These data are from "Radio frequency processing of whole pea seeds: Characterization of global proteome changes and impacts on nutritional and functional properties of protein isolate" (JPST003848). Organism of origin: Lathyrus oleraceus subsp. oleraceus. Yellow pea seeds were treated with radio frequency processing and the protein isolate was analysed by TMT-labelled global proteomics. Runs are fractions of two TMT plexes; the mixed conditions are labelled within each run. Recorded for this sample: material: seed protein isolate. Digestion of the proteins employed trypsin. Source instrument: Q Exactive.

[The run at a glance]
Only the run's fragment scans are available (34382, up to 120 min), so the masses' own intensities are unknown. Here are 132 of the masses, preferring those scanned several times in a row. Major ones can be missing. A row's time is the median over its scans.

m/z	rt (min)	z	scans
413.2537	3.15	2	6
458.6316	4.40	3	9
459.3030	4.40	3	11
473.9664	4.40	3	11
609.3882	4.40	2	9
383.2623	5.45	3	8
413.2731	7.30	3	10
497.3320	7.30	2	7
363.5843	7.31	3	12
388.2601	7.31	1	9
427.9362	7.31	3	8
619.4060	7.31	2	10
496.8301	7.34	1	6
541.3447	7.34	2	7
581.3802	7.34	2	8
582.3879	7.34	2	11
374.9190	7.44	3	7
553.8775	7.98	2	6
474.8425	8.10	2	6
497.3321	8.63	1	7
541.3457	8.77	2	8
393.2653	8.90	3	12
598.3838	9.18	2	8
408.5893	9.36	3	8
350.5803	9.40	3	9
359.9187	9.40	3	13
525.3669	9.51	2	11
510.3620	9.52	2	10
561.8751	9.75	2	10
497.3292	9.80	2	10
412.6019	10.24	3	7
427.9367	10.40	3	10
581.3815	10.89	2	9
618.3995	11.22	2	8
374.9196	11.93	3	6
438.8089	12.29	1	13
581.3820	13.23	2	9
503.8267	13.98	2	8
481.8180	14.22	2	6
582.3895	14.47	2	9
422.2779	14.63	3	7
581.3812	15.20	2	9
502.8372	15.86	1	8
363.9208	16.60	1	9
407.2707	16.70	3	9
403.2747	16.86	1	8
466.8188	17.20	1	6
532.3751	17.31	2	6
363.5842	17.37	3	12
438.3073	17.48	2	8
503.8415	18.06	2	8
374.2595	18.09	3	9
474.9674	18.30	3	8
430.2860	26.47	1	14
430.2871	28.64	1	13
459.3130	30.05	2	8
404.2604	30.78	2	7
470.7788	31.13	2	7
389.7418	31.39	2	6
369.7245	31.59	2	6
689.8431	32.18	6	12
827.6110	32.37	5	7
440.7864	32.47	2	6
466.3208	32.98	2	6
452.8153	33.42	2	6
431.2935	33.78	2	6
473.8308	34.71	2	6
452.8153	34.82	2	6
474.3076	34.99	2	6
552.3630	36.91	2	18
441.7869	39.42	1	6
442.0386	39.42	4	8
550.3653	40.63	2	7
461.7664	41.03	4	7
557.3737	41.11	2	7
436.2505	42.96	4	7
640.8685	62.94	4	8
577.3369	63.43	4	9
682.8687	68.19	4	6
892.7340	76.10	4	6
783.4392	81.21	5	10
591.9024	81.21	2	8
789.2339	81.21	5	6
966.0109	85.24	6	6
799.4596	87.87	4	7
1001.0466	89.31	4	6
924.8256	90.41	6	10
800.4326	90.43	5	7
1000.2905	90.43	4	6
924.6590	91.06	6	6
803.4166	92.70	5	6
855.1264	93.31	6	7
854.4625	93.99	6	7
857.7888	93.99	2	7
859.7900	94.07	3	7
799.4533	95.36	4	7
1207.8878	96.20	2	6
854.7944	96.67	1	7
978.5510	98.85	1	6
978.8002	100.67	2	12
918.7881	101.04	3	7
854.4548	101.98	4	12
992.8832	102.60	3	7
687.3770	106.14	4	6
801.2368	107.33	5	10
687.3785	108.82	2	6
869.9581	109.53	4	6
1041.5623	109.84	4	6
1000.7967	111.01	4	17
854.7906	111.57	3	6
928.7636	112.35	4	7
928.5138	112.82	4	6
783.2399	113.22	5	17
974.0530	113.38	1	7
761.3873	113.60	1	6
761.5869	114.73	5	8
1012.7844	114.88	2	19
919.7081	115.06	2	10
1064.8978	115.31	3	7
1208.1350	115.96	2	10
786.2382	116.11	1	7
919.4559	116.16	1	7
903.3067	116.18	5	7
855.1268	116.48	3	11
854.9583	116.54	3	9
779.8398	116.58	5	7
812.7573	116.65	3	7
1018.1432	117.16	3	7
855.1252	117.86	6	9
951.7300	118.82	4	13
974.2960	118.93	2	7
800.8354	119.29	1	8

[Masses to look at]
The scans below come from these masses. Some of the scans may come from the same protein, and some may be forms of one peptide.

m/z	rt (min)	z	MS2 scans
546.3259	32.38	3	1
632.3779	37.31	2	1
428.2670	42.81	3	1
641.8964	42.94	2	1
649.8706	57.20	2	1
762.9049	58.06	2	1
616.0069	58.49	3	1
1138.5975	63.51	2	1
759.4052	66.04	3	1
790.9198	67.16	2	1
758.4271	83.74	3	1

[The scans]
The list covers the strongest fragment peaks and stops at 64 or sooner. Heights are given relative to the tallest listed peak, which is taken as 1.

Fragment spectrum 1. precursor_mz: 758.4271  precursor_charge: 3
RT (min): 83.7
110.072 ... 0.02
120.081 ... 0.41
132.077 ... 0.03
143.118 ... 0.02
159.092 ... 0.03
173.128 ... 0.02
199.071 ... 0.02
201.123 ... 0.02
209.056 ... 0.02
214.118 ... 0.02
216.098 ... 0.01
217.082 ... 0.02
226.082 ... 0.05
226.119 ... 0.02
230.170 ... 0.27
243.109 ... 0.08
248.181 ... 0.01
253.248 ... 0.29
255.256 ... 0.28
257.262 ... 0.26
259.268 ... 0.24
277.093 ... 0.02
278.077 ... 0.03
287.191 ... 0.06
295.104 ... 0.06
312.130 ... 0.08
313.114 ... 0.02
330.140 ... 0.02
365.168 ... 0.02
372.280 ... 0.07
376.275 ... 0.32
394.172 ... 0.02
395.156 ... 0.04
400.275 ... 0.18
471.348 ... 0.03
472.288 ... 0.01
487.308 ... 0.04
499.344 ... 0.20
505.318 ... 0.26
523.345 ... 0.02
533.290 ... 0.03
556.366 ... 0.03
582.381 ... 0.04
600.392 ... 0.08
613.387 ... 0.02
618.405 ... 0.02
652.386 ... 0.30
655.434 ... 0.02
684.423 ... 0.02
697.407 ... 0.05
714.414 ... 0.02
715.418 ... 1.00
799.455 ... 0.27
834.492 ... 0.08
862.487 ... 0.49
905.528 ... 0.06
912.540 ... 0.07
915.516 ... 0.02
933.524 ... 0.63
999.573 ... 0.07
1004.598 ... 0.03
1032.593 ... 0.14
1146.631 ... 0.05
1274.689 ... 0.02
Assignments:
y1 +K[+229.1629]: 376.275
y2 +E: 505.318
y3 +F: 652.386
y4 +F: 799.455
y5 +L: 912.540
y6 +S: 999.573
b1 +[+229.1629]-G: 287.191
b2 +I: 400.275
b3 +V: 499.344
b4 +T: 600.392
b5 +D: 715.418
b6 +F: 862.487
b7 +A: 933.524
b8 +V: 1032.593
b9 +N: 1146.631
b10 +Q: 1274.689
y2-18: 487.308
b4-18: 582.381
b5-18: 697.407
b7-18: 915.516
a2: 372.280
a3: 471.348
a6: 834.492
a7: 905.528
a8: 1004.598
internal VT-28: 173.128
internal TD-18: 199.071
internal VT: 201.123
internal VN: 214.118
internal QS: 216.098
internal TD: 217.082
internal NQ: 243.109
internal NQS-18: 312.130
internal NQS: 330.140
imm. F: 120.081
whole tag: 230.170
Plausible peptides:
  [+229.1629]-GIVTDFAVNQSLFFEK[+229.1629], 0.99

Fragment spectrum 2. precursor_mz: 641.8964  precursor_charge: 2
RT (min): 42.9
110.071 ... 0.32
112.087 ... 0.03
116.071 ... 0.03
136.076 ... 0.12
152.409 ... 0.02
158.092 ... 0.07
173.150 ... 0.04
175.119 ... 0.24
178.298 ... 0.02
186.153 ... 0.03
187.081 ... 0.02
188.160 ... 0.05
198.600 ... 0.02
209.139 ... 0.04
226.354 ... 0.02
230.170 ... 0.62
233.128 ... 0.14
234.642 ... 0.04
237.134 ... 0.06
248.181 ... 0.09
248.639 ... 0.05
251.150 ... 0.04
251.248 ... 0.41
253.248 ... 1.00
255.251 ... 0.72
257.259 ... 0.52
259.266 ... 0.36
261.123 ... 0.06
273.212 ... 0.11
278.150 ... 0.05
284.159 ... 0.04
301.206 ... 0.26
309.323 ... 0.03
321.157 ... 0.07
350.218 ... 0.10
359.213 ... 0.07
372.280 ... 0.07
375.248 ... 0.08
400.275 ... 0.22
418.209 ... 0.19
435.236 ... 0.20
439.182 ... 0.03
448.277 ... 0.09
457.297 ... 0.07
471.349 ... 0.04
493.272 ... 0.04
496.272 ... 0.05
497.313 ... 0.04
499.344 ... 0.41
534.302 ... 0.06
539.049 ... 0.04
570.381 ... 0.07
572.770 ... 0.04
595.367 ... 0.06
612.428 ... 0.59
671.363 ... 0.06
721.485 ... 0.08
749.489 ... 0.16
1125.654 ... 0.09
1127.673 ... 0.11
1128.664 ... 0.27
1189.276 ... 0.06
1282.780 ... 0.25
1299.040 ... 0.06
Assignments:
y1 +R: 175.119
y3 +PY: 435.236
y4 +V: 534.302
y5 +H: 671.363
b1 +[+229.1629]-A: 301.206
b2 +V: 400.275
b3 +V: 499.344
b4 +I: 612.428
b5 +H: 749.489
b5^2: 375.248
y1-17: 158.092
y2-17: 321.157
y3-17: 418.209
a1: 273.212
a2: 372.280
a3: 471.349
parent: 1282.780
internal VIH: 350.218
imm. H: 110.071
imm. R-17: 112.087
imm. Y: 136.076
whole tag: 230.170
Plausible peptides:
  [+229.1629]-AVVIHVPYR, 0.99

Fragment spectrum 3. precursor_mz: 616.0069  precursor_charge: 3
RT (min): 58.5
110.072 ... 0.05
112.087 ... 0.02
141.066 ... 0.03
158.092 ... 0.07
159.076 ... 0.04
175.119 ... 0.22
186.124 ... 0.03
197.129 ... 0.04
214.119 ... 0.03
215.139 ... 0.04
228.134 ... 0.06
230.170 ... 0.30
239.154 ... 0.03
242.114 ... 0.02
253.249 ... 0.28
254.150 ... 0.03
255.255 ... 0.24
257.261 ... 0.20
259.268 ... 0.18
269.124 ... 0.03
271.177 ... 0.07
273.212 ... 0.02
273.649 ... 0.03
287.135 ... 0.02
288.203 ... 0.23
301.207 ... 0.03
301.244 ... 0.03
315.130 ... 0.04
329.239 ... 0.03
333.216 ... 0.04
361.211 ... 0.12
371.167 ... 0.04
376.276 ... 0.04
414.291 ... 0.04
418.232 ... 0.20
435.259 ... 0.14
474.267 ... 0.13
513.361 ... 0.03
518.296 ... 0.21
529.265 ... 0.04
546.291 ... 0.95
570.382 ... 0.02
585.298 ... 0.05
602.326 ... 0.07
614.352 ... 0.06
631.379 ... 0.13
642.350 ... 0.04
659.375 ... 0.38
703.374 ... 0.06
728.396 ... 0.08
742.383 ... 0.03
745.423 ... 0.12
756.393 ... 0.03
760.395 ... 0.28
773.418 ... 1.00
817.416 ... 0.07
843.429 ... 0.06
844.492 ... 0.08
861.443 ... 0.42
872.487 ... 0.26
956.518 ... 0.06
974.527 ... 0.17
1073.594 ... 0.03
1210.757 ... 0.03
Assignments:
y1 +R: 175.119
y2 +I: 288.203
y4 +GE: 474.267
y5 +Q: 602.326
y6 +T: 703.374
y7 +G: 760.395
y8 +T: 861.443
y9 +L: 974.527
y10 +V: 1073.594
b1 +[+229.1629]-M: 361.211
b2 +G: 418.232
b3 +Q: 546.291
b4 +L: 659.375
b5 +N: 773.418
b6 +V: 872.487
y1-17: 158.092
y2-17: 271.177
y5-17: 585.298
y7-18: 742.383
y8-18: 843.429
y9-18: 956.518
b3-17: 529.265
b4-17: 642.350
b5-17: 756.393
a1: 333.216
a3: 518.296
a4: 631.379
a5: 745.423
a6: 844.492
internal TG-18: 141.066
internal TG: 159.076
internal NV-28: 186.124
internal LT-18: 197.129
internal NV: 214.119
internal LT: 215.139
internal LN: 228.134
internal GTQ-18: 269.124
internal GTQ: 287.135
internal QGE: 315.130
imm. R-17: 112.087
whole tag: 230.170
Plausible peptides:
  [+229.1629]-MGQLNVLTGTQGEIR, 0.99

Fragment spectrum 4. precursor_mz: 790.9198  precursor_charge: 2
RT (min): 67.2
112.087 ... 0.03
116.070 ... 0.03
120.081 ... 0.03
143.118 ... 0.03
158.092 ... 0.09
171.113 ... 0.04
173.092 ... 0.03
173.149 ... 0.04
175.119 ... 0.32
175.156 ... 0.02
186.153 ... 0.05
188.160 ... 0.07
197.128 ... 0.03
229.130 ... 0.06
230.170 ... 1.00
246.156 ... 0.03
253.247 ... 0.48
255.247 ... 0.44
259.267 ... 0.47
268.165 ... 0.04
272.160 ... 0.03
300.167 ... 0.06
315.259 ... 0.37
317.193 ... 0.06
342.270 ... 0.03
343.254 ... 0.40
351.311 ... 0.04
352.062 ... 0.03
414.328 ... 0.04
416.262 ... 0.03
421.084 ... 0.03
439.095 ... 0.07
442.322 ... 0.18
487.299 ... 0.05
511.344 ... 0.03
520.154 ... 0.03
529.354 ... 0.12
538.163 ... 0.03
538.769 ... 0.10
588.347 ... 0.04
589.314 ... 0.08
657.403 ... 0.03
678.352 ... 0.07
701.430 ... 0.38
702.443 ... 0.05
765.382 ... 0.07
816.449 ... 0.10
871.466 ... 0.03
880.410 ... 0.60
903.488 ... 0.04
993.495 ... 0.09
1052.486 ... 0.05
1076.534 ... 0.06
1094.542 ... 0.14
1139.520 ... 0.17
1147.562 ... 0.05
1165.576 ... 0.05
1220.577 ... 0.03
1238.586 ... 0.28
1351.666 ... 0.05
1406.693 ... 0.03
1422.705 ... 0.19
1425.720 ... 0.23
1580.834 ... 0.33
Assignments:
y1 +R: 175.119
y2 +A: 246.156
y3 +A: 317.193
y4 +V: 416.262
y5 +A: 487.299
y6 +T: 588.347
y7 +I: 701.430
y8 +D: 816.449
y9 +S: 903.488
y10 +C[+45.9877]: 1052.486
y11 +S: 1139.520
y12 +V: 1238.586
b1 +[+229.1629]-I: 343.254
b2 +V: 442.322
b3 +S: 529.354
b4 +C[+45.9877]: 678.352
b5 +S: 765.382
b6 +D: 880.410
b7 +I: 993.495
b8 +T: 1094.542
b9 +A: 1165.576
y1-17: 158.092
y2-17: 229.130
y3-17: 300.167
y12-18: 1220.577
b3-18: 511.344
b8-18: 1076.534
b9-18: 1147.562
a1: 315.259
a2: 414.328
parent: 1580.834
internal AV-28: 143.118
internal AV: 171.113
internal TA: 173.092
internal TAV: 272.160
internal C[+45.9877]SD: 352.062
internal SC[+45.9877]SD: 439.095
imm. R-17: 112.087
whole tag: 230.170
Plausible peptides:
  [+229.1629]-IVSC[+45.9877]SDITAVAAR, 0.90

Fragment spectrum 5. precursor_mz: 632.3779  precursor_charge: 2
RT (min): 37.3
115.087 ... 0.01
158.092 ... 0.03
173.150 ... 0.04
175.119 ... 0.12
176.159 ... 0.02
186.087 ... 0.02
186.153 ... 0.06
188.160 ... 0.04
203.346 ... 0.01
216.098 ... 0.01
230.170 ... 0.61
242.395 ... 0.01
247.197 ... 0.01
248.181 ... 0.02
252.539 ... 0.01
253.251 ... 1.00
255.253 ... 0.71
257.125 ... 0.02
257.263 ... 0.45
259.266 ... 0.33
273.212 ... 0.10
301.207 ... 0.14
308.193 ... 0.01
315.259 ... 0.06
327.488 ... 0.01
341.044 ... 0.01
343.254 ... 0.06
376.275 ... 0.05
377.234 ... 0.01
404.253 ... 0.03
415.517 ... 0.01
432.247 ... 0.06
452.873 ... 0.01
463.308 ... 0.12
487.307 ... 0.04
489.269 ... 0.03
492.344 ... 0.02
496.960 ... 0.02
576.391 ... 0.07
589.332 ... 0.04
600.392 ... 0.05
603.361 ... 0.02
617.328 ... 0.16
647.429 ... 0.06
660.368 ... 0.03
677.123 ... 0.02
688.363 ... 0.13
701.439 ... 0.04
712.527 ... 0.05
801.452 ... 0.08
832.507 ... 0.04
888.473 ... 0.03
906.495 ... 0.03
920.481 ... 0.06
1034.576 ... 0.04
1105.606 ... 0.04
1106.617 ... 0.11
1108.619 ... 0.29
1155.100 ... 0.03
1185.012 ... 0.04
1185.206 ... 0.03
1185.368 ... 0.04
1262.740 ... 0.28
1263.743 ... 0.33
Assignments:
y1 +K[+229.1629]: 376.275
y2 +S: 463.308
y3 +I: 576.391
y4 +A: 647.429
y6 +GQ: 832.507
b1 +[+229.1629]-A: 301.207
b2 +M: 432.247
b3 +G: 489.269
b4 +Q: 617.328
b5 +A: 688.363
b6 +I: 801.452
b7 +S: 888.473
a1: 273.212
a2: 404.253
a4: 589.332
a5: 660.368
parent: 1263.743
whole tag: 230.170
Plausible peptides:
  [+229.1629]-AMGQAISK[+229.1629], 0.99

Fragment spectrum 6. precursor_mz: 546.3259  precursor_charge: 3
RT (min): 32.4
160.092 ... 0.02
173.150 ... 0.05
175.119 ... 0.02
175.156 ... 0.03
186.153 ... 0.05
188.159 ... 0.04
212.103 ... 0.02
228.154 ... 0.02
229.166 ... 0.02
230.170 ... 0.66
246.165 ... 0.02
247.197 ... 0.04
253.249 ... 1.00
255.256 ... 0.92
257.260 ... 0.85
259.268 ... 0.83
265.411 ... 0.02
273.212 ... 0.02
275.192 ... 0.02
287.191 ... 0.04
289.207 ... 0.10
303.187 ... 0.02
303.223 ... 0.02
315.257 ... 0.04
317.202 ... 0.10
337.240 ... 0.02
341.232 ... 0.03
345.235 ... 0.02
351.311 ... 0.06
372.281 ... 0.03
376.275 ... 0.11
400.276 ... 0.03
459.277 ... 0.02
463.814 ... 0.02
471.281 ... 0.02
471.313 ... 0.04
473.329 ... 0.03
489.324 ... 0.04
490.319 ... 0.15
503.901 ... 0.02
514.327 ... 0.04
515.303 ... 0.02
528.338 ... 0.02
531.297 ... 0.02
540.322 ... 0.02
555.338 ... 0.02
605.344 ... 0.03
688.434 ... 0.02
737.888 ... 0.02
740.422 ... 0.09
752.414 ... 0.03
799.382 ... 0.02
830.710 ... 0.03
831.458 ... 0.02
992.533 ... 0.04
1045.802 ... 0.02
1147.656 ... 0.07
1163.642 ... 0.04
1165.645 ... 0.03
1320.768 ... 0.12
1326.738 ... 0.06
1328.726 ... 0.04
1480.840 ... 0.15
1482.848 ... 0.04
Assignments:
y1 +K[+229.1629]: 376.275
y2 +N: 490.319
y3 +D: 605.344
y4 +F: 752.414
y5^2 +K[+229.1629]: 555.338
y7 +PN: 1320.768
b1 +[+229.1629]-S: 317.202
b6: 1147.656
a1: 289.207
parent-18^3: 540.322
whole tag: 230.170
Plausible peptides:
  [+229.1629]-SPNK[+229.1629]FDNK[+229.1629], 0.90

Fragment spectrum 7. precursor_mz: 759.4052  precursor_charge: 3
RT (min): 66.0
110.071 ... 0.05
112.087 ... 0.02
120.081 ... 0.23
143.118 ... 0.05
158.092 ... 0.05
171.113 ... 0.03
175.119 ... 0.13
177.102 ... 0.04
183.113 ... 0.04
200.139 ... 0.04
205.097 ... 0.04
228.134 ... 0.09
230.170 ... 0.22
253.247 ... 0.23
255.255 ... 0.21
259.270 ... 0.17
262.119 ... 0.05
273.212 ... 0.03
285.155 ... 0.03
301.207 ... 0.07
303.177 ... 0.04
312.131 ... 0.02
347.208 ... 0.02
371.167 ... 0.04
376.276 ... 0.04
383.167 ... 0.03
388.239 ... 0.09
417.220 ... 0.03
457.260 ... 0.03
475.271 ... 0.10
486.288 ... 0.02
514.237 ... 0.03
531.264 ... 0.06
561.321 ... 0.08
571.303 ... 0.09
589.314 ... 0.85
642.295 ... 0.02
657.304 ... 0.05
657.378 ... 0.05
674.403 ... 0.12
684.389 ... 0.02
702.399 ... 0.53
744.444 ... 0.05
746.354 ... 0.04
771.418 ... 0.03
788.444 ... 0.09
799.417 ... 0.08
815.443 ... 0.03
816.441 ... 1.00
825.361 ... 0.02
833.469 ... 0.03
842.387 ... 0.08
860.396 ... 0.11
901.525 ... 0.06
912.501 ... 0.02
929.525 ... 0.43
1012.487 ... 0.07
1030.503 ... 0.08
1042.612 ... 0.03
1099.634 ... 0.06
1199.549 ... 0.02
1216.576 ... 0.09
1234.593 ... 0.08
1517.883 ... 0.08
Assignments:
y1 +R: 175.119
y11: 1234.593
b1 +[+229.1629]-A: 301.207
b2 +S: 388.239
b3 +S: 475.271
b4 +N: 589.314
b5 +L: 702.399
b6 +N: 816.441
b7 +L: 929.525
b8 +L: 1042.612
y1-17: 158.092
y4-18: 514.237
y11-18: 1216.576
b3-18: 457.260
b4-18: 571.303
b5-18: 684.389
b6-17: 799.417
b7-17: 912.501
a1: 273.212
a4: 561.321
a5: 674.403
a6: 788.444
a7: 901.525
internal GI-28: 143.118
internal GI: 171.113
internal FG-28: 177.102
internal NL-28: 200.139
internal FG: 205.097
internal NL: 228.134
internal GIN: 285.155
imm. R-17: 112.087
imm. F: 120.081
whole tag: 230.170
Plausible peptides:
  [+229.1629]-ASSNLNLLAFGINAENNER, 0.99

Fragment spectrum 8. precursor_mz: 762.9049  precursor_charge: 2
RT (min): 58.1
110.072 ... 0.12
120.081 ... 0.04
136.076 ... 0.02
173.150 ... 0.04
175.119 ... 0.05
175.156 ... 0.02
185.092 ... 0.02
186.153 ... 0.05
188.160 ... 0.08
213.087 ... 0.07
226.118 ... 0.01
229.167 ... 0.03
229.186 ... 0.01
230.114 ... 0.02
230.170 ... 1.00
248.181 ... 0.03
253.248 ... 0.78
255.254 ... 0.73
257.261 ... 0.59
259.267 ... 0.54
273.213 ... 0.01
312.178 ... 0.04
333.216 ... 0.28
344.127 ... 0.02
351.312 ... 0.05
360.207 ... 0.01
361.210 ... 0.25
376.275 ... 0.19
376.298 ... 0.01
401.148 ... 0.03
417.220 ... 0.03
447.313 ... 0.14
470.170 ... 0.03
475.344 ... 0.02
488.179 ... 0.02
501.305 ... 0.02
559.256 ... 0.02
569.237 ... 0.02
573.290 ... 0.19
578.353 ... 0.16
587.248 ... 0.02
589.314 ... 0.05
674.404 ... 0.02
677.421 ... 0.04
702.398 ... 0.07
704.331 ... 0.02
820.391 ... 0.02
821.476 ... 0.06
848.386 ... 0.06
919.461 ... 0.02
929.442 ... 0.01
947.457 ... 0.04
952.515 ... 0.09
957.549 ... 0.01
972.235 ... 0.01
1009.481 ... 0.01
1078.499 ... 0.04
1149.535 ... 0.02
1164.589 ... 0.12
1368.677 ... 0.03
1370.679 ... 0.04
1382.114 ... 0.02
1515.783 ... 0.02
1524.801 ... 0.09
Assignments:
y1 +K[+229.1629]: 376.275
y2 +A: 447.313
y3 +M: 578.353
y4 +V: 677.421
y6 +GS: 821.476
y7 +M: 952.515
y9 +PD: 1164.589
b1 +[+229.1629]-M: 361.210
b3 +PD: 573.290
b4 +M: 704.331
b6 +GS: 848.386
b7 +V: 947.457
b8 +M: 1078.499
b9 +A: 1149.535
b7-18: 929.442
a1: 333.216
a6: 820.391
a7: 919.461
parent: 1524.801
internal PDM: 344.127
internal PDMG: 401.148
internal PDMGS: 488.179
internal PDMGSV: 587.248
whole tag: 230.170
Plausible peptides:
  [+229.1629]-MPDMGSVMAK[+229.1629], 0.99

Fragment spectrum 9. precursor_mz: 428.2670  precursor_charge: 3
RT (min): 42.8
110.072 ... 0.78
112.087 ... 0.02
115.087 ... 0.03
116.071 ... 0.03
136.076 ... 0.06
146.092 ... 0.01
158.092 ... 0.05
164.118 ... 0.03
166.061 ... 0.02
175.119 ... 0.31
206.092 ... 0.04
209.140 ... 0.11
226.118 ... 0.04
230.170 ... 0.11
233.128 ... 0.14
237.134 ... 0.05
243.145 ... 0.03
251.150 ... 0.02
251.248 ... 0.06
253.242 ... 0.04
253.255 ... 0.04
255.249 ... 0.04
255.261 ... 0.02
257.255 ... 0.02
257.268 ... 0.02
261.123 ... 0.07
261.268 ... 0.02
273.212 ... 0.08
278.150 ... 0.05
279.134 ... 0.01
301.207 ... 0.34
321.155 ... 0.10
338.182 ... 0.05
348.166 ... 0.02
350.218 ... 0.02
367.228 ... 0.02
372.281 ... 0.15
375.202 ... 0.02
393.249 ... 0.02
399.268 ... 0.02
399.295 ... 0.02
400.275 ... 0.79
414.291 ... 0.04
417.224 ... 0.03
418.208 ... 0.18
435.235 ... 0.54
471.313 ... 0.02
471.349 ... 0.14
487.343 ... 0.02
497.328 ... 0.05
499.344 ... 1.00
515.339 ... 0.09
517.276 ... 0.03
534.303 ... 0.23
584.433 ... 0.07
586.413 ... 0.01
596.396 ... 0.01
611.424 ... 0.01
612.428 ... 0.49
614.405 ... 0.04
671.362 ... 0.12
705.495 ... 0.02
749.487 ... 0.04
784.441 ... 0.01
Same neutral mass as scan 2, at another charge and at about the same time. Shared peaks include that scan's b2, b3, b4, b5, y1, y3, y4 and y5.
Assignments:
y1 +R: 175.119
y2 +Y: 338.182
y3 +P: 435.235
y4 +V: 534.303
y5 +H: 671.362
y6 +I: 784.441
b1 +[+229.1629]-A: 301.207
b2 +V: 400.275
b3 +V: 499.344
b4 +I: 612.428
b5 +H: 749.487
y1-17: 158.092
y2-17: 321.155
y3-18: 417.224
y3-17: 418.208
y4-17: 517.276
a1: 273.212
a2: 372.281
a3: 471.349
a4: 584.433
internal HV-28: 209.140
internal PY-28: 233.128
internal HV: 237.134
internal IH: 251.150
internal PY: 261.123
internal VIH: 350.218
imm. H: 110.072
imm. R-17: 112.087
imm. Y: 136.076
whole tag: 230.170
Plausible peptides:
  [+229.1629]-AVVIHVPYR, 0.99

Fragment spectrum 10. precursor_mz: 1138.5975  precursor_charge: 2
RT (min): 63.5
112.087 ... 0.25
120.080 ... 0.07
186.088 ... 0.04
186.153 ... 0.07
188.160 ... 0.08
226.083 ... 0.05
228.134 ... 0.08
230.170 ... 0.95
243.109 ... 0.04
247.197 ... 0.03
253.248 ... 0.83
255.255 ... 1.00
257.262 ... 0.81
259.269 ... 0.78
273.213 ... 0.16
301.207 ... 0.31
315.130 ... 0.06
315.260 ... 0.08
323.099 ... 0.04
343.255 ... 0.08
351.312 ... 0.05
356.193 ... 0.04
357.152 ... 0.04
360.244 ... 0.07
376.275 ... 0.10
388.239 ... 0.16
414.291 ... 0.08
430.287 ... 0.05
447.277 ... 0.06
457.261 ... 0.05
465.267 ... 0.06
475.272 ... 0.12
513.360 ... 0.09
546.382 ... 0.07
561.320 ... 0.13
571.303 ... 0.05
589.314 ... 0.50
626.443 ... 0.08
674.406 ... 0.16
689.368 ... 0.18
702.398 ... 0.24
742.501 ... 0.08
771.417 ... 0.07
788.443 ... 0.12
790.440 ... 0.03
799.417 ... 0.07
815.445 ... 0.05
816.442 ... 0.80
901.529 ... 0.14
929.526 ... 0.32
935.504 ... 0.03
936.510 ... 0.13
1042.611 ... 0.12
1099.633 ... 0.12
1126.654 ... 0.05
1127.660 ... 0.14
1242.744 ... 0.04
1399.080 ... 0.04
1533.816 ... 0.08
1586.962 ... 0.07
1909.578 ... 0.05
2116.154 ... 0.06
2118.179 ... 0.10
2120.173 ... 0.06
The same neutral mass as scan 7, in a different charge state, but 3 min earlier. Shared peaks include that scan's b1, b2, b3, b4, b5, b6, b7 and b8.
Assignments:
b1 +[+229.1629]-A: 301.207
b2 +S: 388.239
b3 +S: 475.272
b4 +N: 589.314
b5 +L: 702.398
b6 +N: 816.442
b7 +L: 929.526
b8 +L: 1042.611
b3-18: 457.261
b4-18: 571.303
b6-17: 799.417
a1: 273.213
a2: 360.244
a3: 447.277
a4: 561.320
a5: 674.406
a6: 788.443
a7: 901.529
internal NAE: 315.130
internal GINA: 356.193
imm. R-17: 112.087
imm. F: 120.080
whole tag: 230.170
Plausible peptides:
  [+229.1629]-ASSNLNLLAFGINAENNER, 0.90

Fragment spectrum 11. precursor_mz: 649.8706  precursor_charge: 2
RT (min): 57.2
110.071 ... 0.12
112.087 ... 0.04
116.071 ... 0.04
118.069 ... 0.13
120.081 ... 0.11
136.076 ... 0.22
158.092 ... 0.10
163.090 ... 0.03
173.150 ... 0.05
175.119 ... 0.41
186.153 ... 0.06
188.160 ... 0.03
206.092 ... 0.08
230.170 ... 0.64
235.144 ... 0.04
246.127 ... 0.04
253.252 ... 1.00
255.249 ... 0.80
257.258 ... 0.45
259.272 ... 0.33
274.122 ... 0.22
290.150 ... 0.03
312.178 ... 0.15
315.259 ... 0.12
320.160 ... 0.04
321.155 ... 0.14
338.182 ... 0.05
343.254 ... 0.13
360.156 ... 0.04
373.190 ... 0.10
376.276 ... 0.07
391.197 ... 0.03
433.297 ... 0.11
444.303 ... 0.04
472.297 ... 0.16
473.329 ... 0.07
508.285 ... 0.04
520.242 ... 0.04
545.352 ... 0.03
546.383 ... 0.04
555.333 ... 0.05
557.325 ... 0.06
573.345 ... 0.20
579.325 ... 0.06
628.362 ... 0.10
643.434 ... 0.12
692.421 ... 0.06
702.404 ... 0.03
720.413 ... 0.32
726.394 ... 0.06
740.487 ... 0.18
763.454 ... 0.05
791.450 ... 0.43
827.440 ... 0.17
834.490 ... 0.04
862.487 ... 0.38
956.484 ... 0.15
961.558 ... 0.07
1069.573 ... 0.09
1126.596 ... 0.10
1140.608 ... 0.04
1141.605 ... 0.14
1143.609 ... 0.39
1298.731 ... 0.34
Assignments:
y1 +R: 175.119
y2 +Y: 338.182
y4 +AV: 508.285
y5 +A: 579.325
y6 +F: 726.394
y7 +T: 827.440
y8 +E: 956.484
b1 +[+229.1629]-L: 343.254
b2 +E: 472.297
b3 +T: 573.345
b4 +F: 720.413
b5 +A: 791.450
b6 +A: 862.487
b7 +V: 961.558
y1-17: 158.092
y2-17: 321.155
b3-18: 555.333
b4-18: 702.404
a1: 315.259
a2: 444.303
a3: 545.352
a4: 692.421
a5: 763.454
a6: 834.490
parent: 1298.731
internal FAA: 290.150
internal TFA: 320.160
internal TFAA: 391.197
imm. R-17: 112.087
imm. F: 120.081
imm. Y: 136.076
whole tag: 230.170
Plausible peptides:
  [+229.1629]-LETFAAVYR, 0.99

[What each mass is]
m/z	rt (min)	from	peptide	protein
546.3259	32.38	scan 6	[+229.1629]-SPNK[+229.1629]FDNK[+229.1629]	Peroxidase (A0A9D4WDI6)
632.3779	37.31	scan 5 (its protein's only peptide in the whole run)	[+229.1629]-AMGQAISK[+229.1629]	DNA/RNA-binding protein Alba-like domain-containing protein (A0A9D4XZP3) (rests on one peptide)
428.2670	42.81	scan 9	[+229.1629]-AVVIHVPYR	a variant or close relative of 40S ribosomal protein S7 (A0A9D4YMG3)
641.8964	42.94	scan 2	[+229.1629]-AVVIHVPYR	a variant or close relative of 40S ribosomal protein S7 (A0A9D4YMG3)
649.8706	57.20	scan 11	[+229.1629]-LETFAAVYR	40S ribosomal protein S7 (A0A9D4YMG3)
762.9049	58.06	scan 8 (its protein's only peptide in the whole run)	[+229.1629]-MPDMGSVMAK[+229.1629]	NAC-A/B domain-containing protein (A0A9D5AEM8) (rests on one peptide)
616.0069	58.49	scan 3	[+229.1629]-MGQLNVLTGTQGEIR	Peroxidase (A0A9D4WDI6)
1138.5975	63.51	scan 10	[+229.1629]-ASSNLNLLAFGINAENNER	cvc
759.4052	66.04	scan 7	[+229.1629]-ASSNLNLLAFGINAENNER	cvc
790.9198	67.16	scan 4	[+229.1629]-IVSC[+45.9877]SDITAVAAR	Peroxidase (A0A9D4WDI6)
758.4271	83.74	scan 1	[+229.1629]-GIVTDFAVNQSLFFEK[+229.1629]	Peroxidase (A0A9D4WDI6)

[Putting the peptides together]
- Scans 1, 3, 4 and 6: 4 peptides of Peroxidase (KIW84_065152, A0A9D4WDI6). These scans cover residues 129-141, 254-261, 287-302 and 310-324 of its 352 residues.
- Scans 2, 9 and 11: 2 peptides of 40S ribosomal protein S7 (KIW84_011020, A0A9D4YMG3) or of its close relatives.